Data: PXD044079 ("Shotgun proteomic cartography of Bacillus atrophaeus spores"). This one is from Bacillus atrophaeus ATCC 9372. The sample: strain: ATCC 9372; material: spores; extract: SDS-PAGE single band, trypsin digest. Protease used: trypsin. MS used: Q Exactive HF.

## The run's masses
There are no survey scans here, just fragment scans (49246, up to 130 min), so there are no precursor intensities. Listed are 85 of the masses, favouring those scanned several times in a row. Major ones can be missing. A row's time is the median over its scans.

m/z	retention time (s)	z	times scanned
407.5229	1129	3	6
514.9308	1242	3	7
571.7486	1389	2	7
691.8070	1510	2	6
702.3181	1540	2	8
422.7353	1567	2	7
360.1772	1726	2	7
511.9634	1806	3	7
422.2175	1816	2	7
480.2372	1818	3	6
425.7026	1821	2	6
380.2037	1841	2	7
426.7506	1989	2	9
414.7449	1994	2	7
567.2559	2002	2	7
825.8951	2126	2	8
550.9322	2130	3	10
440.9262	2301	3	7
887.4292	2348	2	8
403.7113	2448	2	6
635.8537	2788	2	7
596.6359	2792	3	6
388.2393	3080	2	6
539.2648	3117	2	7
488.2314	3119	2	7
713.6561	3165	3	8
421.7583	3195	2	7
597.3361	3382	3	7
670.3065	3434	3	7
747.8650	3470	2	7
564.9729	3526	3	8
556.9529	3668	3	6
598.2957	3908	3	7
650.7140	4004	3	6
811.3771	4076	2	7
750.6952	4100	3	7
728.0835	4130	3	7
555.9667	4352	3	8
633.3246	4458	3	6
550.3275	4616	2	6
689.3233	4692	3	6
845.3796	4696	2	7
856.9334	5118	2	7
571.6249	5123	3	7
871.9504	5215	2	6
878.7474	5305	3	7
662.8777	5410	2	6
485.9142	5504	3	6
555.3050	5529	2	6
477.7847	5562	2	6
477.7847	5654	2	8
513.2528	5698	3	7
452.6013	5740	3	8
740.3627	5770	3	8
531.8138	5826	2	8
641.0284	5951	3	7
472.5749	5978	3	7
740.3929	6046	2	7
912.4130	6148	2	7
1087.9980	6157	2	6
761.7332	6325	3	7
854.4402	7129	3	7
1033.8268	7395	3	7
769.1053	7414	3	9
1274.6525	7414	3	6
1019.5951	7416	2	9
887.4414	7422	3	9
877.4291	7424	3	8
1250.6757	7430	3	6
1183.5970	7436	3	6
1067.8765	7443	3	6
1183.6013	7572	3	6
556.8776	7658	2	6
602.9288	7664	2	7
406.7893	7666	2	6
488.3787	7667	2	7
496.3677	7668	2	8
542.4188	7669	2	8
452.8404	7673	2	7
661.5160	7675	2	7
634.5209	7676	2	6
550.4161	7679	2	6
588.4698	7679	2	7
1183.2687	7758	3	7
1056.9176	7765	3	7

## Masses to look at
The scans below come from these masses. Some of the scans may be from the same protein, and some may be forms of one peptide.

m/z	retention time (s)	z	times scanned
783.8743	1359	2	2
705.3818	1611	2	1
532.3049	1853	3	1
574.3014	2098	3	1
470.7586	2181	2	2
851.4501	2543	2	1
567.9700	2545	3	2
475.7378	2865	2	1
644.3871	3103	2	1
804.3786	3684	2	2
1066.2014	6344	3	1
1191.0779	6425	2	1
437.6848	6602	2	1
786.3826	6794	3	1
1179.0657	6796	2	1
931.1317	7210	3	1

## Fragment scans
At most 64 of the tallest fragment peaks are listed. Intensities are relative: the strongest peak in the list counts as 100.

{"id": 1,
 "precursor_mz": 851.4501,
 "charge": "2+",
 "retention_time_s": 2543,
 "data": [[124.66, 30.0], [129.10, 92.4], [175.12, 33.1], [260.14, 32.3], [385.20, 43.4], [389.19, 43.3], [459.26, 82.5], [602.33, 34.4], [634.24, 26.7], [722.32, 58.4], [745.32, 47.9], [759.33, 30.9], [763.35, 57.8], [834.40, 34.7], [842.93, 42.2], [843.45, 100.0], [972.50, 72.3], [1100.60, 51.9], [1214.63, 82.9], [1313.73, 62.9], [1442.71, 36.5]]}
Likeliest peptide: MKEVNKEQIEQAVR (confidence 90%)
Protein: GTP cyclohydrolase 1 (folE, A0ABM5LY39)
Ion assignments: {"1214.63": "y10+", "972.50": "y8+", "1313.73": "y11+", "1100.60": "b9+", "389.19": "b3+", "842.93": "p-NH3++", "602.33": "y5+", "175.12": "y1+", "260.14": "b2+"}

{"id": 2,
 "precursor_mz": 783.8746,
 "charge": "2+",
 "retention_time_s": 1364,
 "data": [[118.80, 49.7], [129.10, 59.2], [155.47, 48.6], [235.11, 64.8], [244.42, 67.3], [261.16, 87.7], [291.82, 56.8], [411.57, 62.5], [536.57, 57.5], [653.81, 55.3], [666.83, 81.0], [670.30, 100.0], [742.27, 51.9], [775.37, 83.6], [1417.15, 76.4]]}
Likeliest peptide: YAGEQKDDTANINK (confidence 60%); else other (confidence 40%)
Protein: dITP/XTP pyrophosphatase (BATR1942_11945, A0ABM5LZL1), if the peptide is right
Ion assignments: {"261.16": "y2+", "775.37": "p-NH3++", "666.83": "y12++", "235.11": "b2+", "129.10": "y1-H2O+", "653.81": "b12++"}

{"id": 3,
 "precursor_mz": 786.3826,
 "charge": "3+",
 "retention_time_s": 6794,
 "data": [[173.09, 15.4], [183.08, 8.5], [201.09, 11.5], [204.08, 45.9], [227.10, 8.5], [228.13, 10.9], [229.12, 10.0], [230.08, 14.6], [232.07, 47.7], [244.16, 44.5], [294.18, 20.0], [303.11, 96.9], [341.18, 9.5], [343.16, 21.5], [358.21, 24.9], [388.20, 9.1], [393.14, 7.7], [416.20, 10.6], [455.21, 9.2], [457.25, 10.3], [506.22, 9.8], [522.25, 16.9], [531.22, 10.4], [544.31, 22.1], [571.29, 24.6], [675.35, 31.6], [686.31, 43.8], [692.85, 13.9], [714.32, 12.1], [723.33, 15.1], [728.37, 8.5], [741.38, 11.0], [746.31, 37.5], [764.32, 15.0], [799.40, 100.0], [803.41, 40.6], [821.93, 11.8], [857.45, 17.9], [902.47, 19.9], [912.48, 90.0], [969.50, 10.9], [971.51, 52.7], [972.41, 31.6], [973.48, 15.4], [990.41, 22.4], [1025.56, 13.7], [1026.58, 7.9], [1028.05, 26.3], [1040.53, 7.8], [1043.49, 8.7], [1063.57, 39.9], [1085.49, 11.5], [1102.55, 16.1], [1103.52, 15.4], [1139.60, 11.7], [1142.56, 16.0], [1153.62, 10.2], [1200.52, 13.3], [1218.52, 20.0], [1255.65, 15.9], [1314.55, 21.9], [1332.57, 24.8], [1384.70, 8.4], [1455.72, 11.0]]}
Likeliest peptide: EAYDREPELDNLLLDNYFK (confidence 99%)
Protein: 6-phosphogluconate dehydrogenase, decarboxylating (BATR1942_10240, A0ABN3ZBJ5)
Ion assignments: {"799.40": "y6+", "912.48": "y7+", "686.31": "y5+", "746.31": "b6-H2O+", "972.41": "b8-H2O+", "1332.57": "b11+", "571.29": "y4+", "990.41": "b8+", "1314.55": "b11-H2O+", "343.16": "int. LDN", "294.18": "y2+", "1218.52": "b10+", "173.09": "a2+", "723.33": "b12++", "764.32": "b6+", "230.08": "int. DN", "1025.56": "y8+", "1200.52": "b10-H2O+", "714.32": "b12-H2O++", "1139.60": "y9+", "201.09": "b2+", "1085.49": "b9-H2O+", "228.13": "int. NL", "457.25": "y3+", "229.12": "int. LD", "506.22": "int. LDNY", "455.21": "int. PELD", "227.10": "int. EP", "183.08": "b2-H2O+", "393.14": "int. DNY"}
Another precursor seems to contribute: C(cam)AAIDLAGRDVLEAVQMSVNPK, charge 3, m/z 786.41; its peaks: b2+ 232.07, y2+ 244.16, b3+ 303.11, y3+ 358.21, b4+ 416.20, b5+ 531.22, y5+ 544.31, y6+ 675.35, y7+ 803.41, y8+ 902.47, b10+ 1043.49, y10+ 1102.55, b11+ 1142.56, b14+ 1455.72

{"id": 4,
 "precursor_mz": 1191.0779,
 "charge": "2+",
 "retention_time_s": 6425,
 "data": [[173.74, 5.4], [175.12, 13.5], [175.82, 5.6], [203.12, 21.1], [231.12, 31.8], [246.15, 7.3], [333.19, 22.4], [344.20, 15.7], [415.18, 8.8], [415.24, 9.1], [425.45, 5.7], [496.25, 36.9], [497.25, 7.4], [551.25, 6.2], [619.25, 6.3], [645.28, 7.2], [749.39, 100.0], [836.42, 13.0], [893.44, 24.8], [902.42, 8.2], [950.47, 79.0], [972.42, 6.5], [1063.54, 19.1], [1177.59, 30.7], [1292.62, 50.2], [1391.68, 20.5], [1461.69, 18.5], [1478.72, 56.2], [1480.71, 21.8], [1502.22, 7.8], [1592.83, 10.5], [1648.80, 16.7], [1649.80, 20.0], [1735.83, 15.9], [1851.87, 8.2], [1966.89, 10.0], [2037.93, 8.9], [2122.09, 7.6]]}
Likeliest peptide: MVIADDSGLSVDNLGGSPGVYSAR via the M+1 peak (confidence 99%)
Protein: dITP/XTP pyrophosphatase (BATR1942_11945, A0ABM5LZL1)
Ion assignments: {"749.39": "y7+", "950.47": "y10+", "1478.72": "y15+", "1292.62": "y13+", "496.25": "y4+", "231.12": "b2+", "1177.59": "y12+", "893.44": "y9+", "333.19": "y3+", "203.12": "a2+", "1391.68": "y14+", "1649.80": "y17+ 13C", "1063.54": "y11+", "1461.69": "y15-NH3+", "1648.80": "y17+", "1735.83": "y18+", "344.20": "b3+", "175.12": "y1+", "836.42": "y8+", "415.24": "b4+", "415.18": "int. IADD", "902.42": "b9+", "246.15": "y2+", "645.28": "b6+"}

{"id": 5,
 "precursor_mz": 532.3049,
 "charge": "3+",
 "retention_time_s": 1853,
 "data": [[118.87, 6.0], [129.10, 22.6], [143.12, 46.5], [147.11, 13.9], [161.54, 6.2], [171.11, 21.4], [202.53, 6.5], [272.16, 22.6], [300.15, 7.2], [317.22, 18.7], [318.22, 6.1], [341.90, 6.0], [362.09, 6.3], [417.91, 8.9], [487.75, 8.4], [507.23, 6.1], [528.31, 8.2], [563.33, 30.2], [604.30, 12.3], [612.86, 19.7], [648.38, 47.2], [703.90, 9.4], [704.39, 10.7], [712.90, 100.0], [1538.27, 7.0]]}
Likeliest peptide: AVEAVAKRPQLQER (confidence 90%)
Protein: GTP cyclohydrolase 1 (folE, A0ABM5LY39)
Ion assignments: {"712.90": "y12++", "648.38": "y11++", "143.12": "a2+", "563.33": "y9++", "272.16": "a3+", "171.11": "b2+", "612.86": "y10++", "704.39": "y12-NH3++", "703.90": "y12-H2O++", "300.15": "b3+"}

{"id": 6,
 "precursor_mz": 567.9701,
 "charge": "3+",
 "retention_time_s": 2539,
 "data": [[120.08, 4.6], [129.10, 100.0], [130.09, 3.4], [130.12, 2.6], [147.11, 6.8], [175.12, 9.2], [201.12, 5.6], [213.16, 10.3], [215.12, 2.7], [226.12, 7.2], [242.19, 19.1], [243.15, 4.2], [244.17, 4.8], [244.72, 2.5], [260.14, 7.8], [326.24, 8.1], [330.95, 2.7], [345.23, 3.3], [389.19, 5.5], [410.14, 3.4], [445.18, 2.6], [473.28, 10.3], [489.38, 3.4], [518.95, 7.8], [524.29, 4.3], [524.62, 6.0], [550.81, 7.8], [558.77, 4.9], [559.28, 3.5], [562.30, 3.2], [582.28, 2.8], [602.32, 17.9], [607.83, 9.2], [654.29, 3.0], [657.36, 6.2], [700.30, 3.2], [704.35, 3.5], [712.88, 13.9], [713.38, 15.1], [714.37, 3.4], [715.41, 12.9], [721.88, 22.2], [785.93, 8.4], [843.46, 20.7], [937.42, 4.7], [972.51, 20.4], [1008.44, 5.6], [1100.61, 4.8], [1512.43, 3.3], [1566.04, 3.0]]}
The same neutral mass as scan 1, in a different charge state and at about the same time. Shared peaks include scan 1's b2+, b3+, y1+, y5+ and y8+.
Likeliest peptide: MKEVNKEQIEQAVR (confidence 99%)
Protein: GTP cyclohydrolase 1 (folE, A0ABM5LY39)
Ion assignments: {"721.88": "y12++", "843.46": "y7+", "972.51": "y8+", "602.32": "y5+", "713.38": "y12-H2O++ 13C", "712.88": "y12-H2O++", "715.41": "y6+", "473.28": "y4+", "607.83": "y10++", "175.12": "y1+", "785.93": "y13++", "550.81": "y9++", "260.14": "b2+", "657.36": "y11++", "524.62": "y13+++ 13C", "389.19": "b3+", "1100.61": "y9+", "524.29": "y13+++", "243.15": "int. NK", "345.23": "y3+", "562.30": "p-NH3+++"}

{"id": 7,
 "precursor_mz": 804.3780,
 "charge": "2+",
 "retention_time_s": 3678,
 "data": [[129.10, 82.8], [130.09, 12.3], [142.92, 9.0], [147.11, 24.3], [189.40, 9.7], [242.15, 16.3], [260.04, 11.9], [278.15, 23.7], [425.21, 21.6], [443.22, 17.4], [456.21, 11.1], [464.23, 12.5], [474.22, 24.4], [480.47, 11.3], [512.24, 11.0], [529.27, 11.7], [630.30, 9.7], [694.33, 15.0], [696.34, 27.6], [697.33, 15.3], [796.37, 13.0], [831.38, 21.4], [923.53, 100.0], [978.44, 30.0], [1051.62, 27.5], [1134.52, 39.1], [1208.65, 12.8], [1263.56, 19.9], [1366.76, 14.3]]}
Likeliest peptide: TDKEGVFHTEWMK (confidence 99%)
Protein: 6-phosphogluconate dehydrogenase, decarboxylating (BATR1942_10240, A0ABN3ZBJ5)
Ion assignments: {"129.10": "y1-H2O+", "1134.52": "y9+", "978.44": "y7+", "696.34": "y11++", "474.22": "b4+", "147.11": "y1+", "278.15": "y2+", "831.38": "y6+", "1263.56": "y10+", "694.33": "y5+", "464.23": "y3+", "130.09": "y1-NH3+", "456.21": "b4-H2O+", "630.30": "b6+"}
Another precursor seems to contribute: IQNSIKPLLAPQER, charge 2, m/z 803.97; its peaks: b2+ 242.15, b4+ 443.22, y4+ 529.27, y8+ 923.53, y9+ 1051.62

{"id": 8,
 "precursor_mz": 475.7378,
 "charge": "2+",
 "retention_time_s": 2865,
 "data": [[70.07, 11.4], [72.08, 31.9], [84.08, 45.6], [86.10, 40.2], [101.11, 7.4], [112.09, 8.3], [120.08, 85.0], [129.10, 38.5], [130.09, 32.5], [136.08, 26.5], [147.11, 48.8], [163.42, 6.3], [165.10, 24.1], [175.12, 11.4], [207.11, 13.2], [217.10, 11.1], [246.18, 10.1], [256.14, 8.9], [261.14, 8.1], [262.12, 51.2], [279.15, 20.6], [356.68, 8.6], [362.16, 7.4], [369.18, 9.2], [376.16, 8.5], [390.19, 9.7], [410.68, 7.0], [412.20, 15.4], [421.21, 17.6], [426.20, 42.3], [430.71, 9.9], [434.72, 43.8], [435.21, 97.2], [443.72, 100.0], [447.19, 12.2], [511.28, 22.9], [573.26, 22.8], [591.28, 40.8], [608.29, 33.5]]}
Likeliest peptide: NFKADNGGK (confidence 40%); else other (confidence 60%)
Protein: Pectate lyase (BATR1942_15380, A0ABM5M1I3), if the peptide is right
Ion assignments: {"120.08": "F immonium", "262.12": "b2+", "147.11": "y1+", "84.08": "K-NH3 immonium", "129.10": "y1-H2O+", "130.09": "y1-NH3+", "101.11": "K immonium"}

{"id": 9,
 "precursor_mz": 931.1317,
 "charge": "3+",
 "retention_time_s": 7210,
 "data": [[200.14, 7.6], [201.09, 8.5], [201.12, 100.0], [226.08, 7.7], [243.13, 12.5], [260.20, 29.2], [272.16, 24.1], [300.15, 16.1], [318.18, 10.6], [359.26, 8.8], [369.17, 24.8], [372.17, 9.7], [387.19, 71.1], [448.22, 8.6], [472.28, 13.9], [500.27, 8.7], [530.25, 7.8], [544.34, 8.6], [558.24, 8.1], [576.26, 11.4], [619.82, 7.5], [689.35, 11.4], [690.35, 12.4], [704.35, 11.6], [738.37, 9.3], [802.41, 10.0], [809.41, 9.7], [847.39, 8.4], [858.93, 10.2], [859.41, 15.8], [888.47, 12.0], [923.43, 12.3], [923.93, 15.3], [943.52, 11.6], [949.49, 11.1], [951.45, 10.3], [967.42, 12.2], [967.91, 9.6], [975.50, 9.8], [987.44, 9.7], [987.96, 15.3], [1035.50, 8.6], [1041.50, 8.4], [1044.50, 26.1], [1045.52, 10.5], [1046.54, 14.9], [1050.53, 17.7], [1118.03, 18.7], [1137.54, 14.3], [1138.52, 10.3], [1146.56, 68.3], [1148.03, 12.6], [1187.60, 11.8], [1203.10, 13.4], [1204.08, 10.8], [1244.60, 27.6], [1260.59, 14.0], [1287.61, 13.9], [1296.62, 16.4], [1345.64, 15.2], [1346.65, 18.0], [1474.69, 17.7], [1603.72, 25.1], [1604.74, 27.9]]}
Likeliest peptide: SLADIGFLEEIEETGHTFEENAVLK (confidence 99%)
Protein: dITP/XTP pyrophosphatase (BATR1942_11945, A0ABM5LZL1)
Ion assignments: {"201.12": "b2+", "387.19": "b4+", "1146.56": "y20++", "260.20": "y2+", "1604.74": "b15+", "1244.60": "y11+", "1044.50": "y18++", "1603.72": "y14+", "369.17": "b4-H2O+", "272.16": "b3+", "1118.03": "y19++", "1050.53": "y9+", "1474.69": "y13+", "300.15": "int. LAD", "987.96": "y17++", "923.93": "y16++ 13C", "1137.54": "y20-H2O++", "1260.59": "y22++", "1287.61": "y23-NH3++", "472.28": "a5+", "1203.10": "y21++", "243.13": "int. LE", "923.43": "y16++", "1187.60": "y10+", "704.35": "b7+", "949.49": "y8+", "318.18": "int. IGF", "858.93": "y15++", "802.41": "y7+", "372.17": "int. LEE", "359.26": "y3+", "500.27": "b5+", "544.34": "y5+", "1035.50": "y18-H2O++"}

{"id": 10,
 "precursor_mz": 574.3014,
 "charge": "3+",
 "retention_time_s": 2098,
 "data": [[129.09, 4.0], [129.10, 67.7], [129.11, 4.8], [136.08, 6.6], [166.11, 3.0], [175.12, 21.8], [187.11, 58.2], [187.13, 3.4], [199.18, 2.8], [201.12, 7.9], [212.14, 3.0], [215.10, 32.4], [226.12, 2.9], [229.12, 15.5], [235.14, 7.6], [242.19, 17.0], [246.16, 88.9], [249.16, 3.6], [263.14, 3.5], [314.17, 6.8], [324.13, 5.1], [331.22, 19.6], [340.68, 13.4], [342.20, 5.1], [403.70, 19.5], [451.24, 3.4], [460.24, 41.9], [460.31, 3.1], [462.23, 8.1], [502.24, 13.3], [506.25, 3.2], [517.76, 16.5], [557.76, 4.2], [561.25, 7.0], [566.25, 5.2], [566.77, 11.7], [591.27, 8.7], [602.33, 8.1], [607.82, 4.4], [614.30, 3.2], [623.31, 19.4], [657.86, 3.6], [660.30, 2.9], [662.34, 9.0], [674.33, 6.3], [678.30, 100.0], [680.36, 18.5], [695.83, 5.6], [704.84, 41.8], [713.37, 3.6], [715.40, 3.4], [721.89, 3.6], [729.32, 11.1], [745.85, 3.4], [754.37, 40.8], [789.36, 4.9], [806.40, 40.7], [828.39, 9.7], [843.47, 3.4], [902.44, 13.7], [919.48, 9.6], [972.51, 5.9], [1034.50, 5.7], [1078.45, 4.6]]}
Likeliest peptide: M(ox)KEVNKEQIEQAVR via the M+3 peak (confidence 70%); else other (confidence 30%)
Protein: GTP cyclohydrolase 1 (folE, A0ABM5LY39), if the peptide is right
Ion assignments: {"175.12": "y1+", "623.31": "b10++", "502.24": "b8++", "602.33": "y5+", "972.51": "y8+", "129.11": "R immonium", "607.82": "y10++", "721.89": "y12++", "713.37": "y12-NH3++", "715.40": "y6+", "843.47": "y7+", "614.30": "b10-H2O++", "212.14": "b2-CH4SO+"}

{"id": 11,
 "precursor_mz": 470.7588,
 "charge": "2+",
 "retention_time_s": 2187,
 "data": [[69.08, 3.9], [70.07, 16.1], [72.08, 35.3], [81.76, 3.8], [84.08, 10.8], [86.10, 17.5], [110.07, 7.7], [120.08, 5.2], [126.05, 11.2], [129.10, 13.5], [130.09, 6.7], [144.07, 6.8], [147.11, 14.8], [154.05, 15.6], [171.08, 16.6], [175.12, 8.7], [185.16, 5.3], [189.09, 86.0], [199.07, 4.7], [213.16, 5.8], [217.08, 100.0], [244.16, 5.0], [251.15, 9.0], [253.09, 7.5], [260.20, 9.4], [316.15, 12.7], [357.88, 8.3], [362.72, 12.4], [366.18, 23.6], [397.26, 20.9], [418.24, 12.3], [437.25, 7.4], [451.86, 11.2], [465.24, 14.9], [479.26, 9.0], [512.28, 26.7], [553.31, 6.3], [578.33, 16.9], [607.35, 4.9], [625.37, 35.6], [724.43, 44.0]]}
Likeliest peptide: SEVLDHIK (confidence 99%)
Protein: GTP cyclohydrolase 1 (folE, A0ABM5LY39)
Ion assignments: {"217.08": "b2+", "189.09": "a2+", "724.43": "y6+", "625.37": "y5+", "72.08": "V immonium", "512.28": "y4+", "366.18": "int. LDH", "397.26": "y3+", "86.10": "L/I immonium", "465.24": "int. VLDH", "147.11": "y1+", "129.10": "y1-H2O+", "316.15": "b3+", "362.72": "y6++", "418.24": "y7-H2O++", "84.08": "K-NH3 immonium", "260.20": "y2+", "479.26": "int. LDHI", "251.15": "int. HI", "110.07": "H immonium", "253.09": "int. DH", "130.09": "y1-NH3+", "213.16": "int. VL", "185.16": "int. VL-CO", "607.35": "y5-H2O+", "199.07": "b2-H2O+"}

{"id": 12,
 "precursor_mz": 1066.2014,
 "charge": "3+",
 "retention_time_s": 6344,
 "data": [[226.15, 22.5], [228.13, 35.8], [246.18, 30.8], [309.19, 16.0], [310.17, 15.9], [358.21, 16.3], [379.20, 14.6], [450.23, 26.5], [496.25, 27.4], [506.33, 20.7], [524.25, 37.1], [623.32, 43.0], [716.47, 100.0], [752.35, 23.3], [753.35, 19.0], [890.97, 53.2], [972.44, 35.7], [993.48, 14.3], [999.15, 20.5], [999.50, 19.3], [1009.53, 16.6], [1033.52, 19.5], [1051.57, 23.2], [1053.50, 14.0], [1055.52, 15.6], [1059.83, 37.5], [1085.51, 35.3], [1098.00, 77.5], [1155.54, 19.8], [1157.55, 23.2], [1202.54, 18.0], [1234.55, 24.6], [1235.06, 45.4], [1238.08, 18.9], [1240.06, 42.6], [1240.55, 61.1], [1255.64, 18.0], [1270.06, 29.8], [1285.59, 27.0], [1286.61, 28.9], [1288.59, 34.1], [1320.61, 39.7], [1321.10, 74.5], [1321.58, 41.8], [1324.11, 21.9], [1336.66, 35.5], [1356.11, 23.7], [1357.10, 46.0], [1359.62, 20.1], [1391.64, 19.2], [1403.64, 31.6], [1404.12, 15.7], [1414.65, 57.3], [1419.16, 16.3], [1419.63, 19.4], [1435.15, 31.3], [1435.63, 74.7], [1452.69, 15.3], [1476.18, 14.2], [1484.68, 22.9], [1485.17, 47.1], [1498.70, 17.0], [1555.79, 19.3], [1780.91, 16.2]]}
Likeliest peptide: TVEGHVEGYIAEEPKGENGFGYDPIFIVK via the M+2 peak (confidence 90%)
Protein: dITP/XTP pyrophosphatase (BATR1942_11945, A0ABM5LZL1)
Ion assignments: {"716.47": "y6+", "1414.65": "b13+", "890.97": "y16++", "623.32": "b6+", "1240.06": "b23++", "524.25": "b5+", "972.44": "b9+", "1085.51": "b10+", "1288.59": "b24++", "246.18": "y2+", "1286.61": "y23++", "496.25": "a5+", "1285.59": "b12+", "752.35": "b7+", "1051.57": "y9+", "506.33": "y4+", "1555.79": "y14+", "358.21": "int. PIF", "1780.91": "y16+", "1055.52": "y19++"}

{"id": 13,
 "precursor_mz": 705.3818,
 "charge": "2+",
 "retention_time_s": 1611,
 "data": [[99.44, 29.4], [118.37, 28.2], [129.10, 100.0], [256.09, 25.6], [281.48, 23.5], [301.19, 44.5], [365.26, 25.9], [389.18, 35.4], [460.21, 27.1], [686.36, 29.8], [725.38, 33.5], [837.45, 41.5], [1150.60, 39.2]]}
Likeliest peptide: MKEAIIATHNPGK (confidence 90%)
Protein: dITP/XTP pyrophosphatase (BATR1942_11945, A0ABM5LZL1)
Ion assignments: {"129.10": "y1-H2O+", "301.19": "y3+", "837.45": "y8+", "1150.60": "y11+", "389.18": "b3+"}

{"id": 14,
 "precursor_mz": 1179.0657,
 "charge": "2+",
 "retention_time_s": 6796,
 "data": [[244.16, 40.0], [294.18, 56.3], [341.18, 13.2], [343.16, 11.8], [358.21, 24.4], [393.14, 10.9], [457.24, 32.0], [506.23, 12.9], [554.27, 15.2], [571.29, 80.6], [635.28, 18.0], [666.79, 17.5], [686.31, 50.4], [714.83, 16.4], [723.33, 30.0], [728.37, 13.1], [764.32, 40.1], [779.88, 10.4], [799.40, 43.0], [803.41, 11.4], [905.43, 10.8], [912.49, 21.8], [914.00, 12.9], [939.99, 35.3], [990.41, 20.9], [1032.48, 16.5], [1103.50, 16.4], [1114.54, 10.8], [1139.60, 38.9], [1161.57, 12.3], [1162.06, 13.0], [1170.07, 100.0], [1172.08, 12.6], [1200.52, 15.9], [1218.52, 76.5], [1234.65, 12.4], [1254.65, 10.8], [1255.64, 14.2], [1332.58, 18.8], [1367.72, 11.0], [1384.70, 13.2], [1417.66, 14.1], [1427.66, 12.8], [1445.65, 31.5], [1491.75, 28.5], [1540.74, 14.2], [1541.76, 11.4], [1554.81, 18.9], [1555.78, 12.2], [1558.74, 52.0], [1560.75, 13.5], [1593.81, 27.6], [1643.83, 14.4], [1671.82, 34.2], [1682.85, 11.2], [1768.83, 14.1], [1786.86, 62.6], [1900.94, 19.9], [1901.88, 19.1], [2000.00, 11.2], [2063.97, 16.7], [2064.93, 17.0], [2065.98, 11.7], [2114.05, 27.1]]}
Same neutral mass as scan 3, in a different charge state and at about the same time. Shared peaks include scan 3's b12++, y2+, y3+, y4+, y5+, y6+, y7+ and y9+.
Likeliest peptide: EAYDREPELDNLLLDNYFK (confidence 99%)
Protein: 6-phosphogluconate dehydrogenase, decarboxylating (BATR1942_10240, A0ABN3ZBJ5)
Ion assignments: {"1170.07": "p-H2O++", "571.29": "y4+", "1218.52": "b10+", "1786.86": "b15+", "294.18": "y2+", "1558.74": "b13+", "686.31": "y5+", "799.40": "y6+", "764.32": "b6+", "1139.60": "y9+", "939.99": "y15++", "1671.82": "b14+", "457.24": "y3+", "1445.65": "b12+", "723.33": "b12++", "1593.81": "y13+", "912.49": "y7+", "990.41": "b8+", "1332.58": "b11+", "635.28": "b5+", "666.79": "b11++", "2063.97": "b17+", "1032.48": "b17++", "714.83": "b12-NH3++", "1103.50": "b9+", "1200.52": "b10-H2O+", "554.27": "y4-NH3+", "1643.83": "a14+", "1255.64": "y10+ 13C", "1540.74": "b13-H2O+", "1768.83": "b15-H2O+", "1417.66": "a12+", "1427.66": "b12-H2O+", "343.16": "int. LDN", "1367.72": "y11+", "393.14": "int. DNY", "1254.65": "y10+", "1114.54": "y18++", "779.88": "b13++"}

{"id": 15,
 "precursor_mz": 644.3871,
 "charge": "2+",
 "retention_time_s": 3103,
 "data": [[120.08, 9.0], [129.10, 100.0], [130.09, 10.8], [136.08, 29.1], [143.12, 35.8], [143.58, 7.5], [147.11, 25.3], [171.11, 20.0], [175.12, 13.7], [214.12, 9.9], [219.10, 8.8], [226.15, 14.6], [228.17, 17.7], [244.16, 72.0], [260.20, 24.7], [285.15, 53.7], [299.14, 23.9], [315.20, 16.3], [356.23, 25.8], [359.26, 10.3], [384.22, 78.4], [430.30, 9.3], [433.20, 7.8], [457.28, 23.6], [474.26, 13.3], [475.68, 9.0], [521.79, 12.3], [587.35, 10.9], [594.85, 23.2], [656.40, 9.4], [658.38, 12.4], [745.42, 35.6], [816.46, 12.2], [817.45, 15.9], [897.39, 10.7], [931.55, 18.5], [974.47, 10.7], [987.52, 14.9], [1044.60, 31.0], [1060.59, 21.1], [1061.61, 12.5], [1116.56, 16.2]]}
Likeliest peptide: VKEFKDILAPK (confidence 99%)
Protein: dITP/XTP pyrophosphatase (BATR1942_11945, A0ABM5LZL1)
Ion assignments: {"129.10": "y1-H2O+", "244.16": "y2+", "1044.60": "b9+", "147.11": "y1+", "457.28": "y8-H2O++", "594.85": "y10++", "1060.59": "y9+", "931.55": "y8+", "228.17": "b2+", "315.20": "y3+", "226.15": "y2-H2O+", "521.79": "y9-H2O++", "130.09": "y1-NH3+", "656.40": "y6+", "120.08": "F immonium"}
Another precursor seems to contribute: AVENGASAIVAER, charge 2, m/z 643.84; its peaks: b2+ 171.11, y1+ 175.12, y4+ 474.26, y5+ 587.35, y6+ 658.38, y7+ 745.42, y8+ 816.46, y10+ 987.52, y11+ 1116.56

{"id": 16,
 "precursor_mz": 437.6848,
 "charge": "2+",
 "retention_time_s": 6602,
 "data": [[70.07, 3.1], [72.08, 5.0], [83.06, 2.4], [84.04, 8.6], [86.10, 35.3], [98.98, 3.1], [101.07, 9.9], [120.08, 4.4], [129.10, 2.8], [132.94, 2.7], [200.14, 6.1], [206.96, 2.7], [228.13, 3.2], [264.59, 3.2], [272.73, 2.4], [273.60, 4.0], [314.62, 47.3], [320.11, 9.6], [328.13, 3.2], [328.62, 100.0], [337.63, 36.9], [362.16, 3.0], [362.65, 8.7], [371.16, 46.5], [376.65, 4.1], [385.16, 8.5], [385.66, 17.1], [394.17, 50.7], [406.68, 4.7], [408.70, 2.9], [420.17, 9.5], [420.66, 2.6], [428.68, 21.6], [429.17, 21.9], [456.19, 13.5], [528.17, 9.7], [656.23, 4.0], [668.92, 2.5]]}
Likeliest peptide: none found

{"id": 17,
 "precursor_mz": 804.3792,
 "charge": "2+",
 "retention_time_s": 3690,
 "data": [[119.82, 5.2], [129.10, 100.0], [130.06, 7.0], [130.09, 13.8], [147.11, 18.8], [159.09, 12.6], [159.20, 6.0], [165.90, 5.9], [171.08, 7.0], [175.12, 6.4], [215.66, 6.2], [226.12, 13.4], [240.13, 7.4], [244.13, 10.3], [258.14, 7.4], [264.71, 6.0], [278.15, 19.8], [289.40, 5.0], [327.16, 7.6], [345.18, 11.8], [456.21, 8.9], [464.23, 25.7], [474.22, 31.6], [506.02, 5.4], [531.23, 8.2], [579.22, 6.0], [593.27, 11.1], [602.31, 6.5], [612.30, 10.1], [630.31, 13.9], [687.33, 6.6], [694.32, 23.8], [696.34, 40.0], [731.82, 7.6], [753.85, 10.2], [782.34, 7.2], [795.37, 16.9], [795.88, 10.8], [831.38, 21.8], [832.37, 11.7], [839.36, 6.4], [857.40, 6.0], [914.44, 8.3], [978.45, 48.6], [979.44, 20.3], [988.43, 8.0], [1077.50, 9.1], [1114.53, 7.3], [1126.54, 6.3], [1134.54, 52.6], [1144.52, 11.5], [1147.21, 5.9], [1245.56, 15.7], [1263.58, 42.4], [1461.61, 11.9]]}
Same precursor as scan 7 and at about the same time. Shared peaks include that scan's y2+, y3+, y5+, y6+, y7+, y9+, y10+ and y11++.
Likeliest peptide: TDKEGVFHTEWMK (confidence 99%)
Protein: 6-phosphogluconate dehydrogenase, decarboxylating (BATR1942_10240, A0ABN3ZBJ5)
Ion assignments: {"129.10": "y1-H2O+", "1134.54": "y9+", "978.45": "y7+", "1263.58": "y10+", "696.34": "y11++", "474.22": "b4+", "464.23": "y3+", "694.32": "y5+", "831.38": "y6+", "278.15": "y2+", "147.11": "y1+", "795.37": "p-H2O++", "1245.56": "y10-H2O+", "630.31": "b6+", "130.09": "y1-NH3+", "159.09": "W immonium", "345.18": "b3+", "1144.52": "b10+", "593.27": "y4+", "244.13": "int. DK", "753.85": "y12++", "612.30": "b6-H2O+", "456.21": "b4-H2O+", "914.44": "b8+", "531.23": "b5+", "327.16": "b3-H2O+", "258.14": "int. KE", "240.13": "int. KE-H2O", "687.33": "y11-H2O++", "602.31": "a6+"}

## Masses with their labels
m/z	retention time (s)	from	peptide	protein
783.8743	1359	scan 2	YAGEQKDDTANINK (uncertain)	dITP/XTP pyrophosphatase (A0ABM5LZL1), if the peptide is right
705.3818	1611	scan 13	MKEAIIATHNPGK	dITP/XTP pyrophosphatase (A0ABM5LZL1)
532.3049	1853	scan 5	AVEAVAKRPQLQER	folE
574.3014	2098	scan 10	M(ox)KEVNKEQIEQAVR via the M+3 peak (uncertain)	folE, if the peptide is right
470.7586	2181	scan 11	SEVLDHIK	folE
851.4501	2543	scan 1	MKEVNKEQIEQAVR	folE
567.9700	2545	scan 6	MKEVNKEQIEQAVR	folE
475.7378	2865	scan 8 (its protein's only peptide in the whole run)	NFKADNGGK (only a guess)	Pectate lyase (A0ABM5M1I3), if the peptide is right (rests on one peptide)
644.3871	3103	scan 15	VKEFKDILAPK	dITP/XTP pyrophosphatase (A0ABM5LZL1)
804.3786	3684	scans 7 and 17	TDKEGVFHTEWMK	6-phosphogluconate dehydrogenase, decarboxylating (A0ABN3ZBJ5)
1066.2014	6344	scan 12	TVEGHVEGYIAEEPKGENGFGYDPIFIVK via the M+2 peak	dITP/XTP pyrophosphatase (A0ABM5LZL1)
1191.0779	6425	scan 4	MVIADDSGLSVDNLGGSPGVYSAR via the M+1 peak	dITP/XTP pyrophosphatase (A0ABM5LZL1)
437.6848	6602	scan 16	unknown	-
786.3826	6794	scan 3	EAYDREPELDNLLLDNYFK	6-phosphogluconate dehydrogenase, decarboxylating (A0ABN3ZBJ5)
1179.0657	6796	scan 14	EAYDREPELDNLLLDNYFK	6-phosphogluconate dehydrogenase, decarboxylating (A0ABN3ZBJ5)
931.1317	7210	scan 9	SLADIGFLEEIEETGHTFEENAVLK	dITP/XTP pyrophosphatase (A0ABM5LZL1)

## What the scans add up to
- Scans 1, 5, 6 and 11: 3 peptides of GTP cyclohydrolase 1 (folE, A0ABM5LY39). These scans cover residues 1-14, 109-122 and 180-187 of its 190 residues. Scan 10 may belong here too.
- Scans 3, 7, 14 and 17: 2 peptides of 6-phosphogluconate dehydrogenase, decarboxylating (BATR1942_10240, A0ABN3ZBJ5). These scans cover residues 377-395 and 457-469 of its 469 residues.
- Scans 4, 9, 12, 13 and 15: 5 peptides of dITP/XTP pyrophosphatase (BATR1942_11945, A0ABM5LZL1). These scans cover residues 1-24, 30-54, 65-88 and 134-162 of its 195 residues. Scan 2 may belong here too.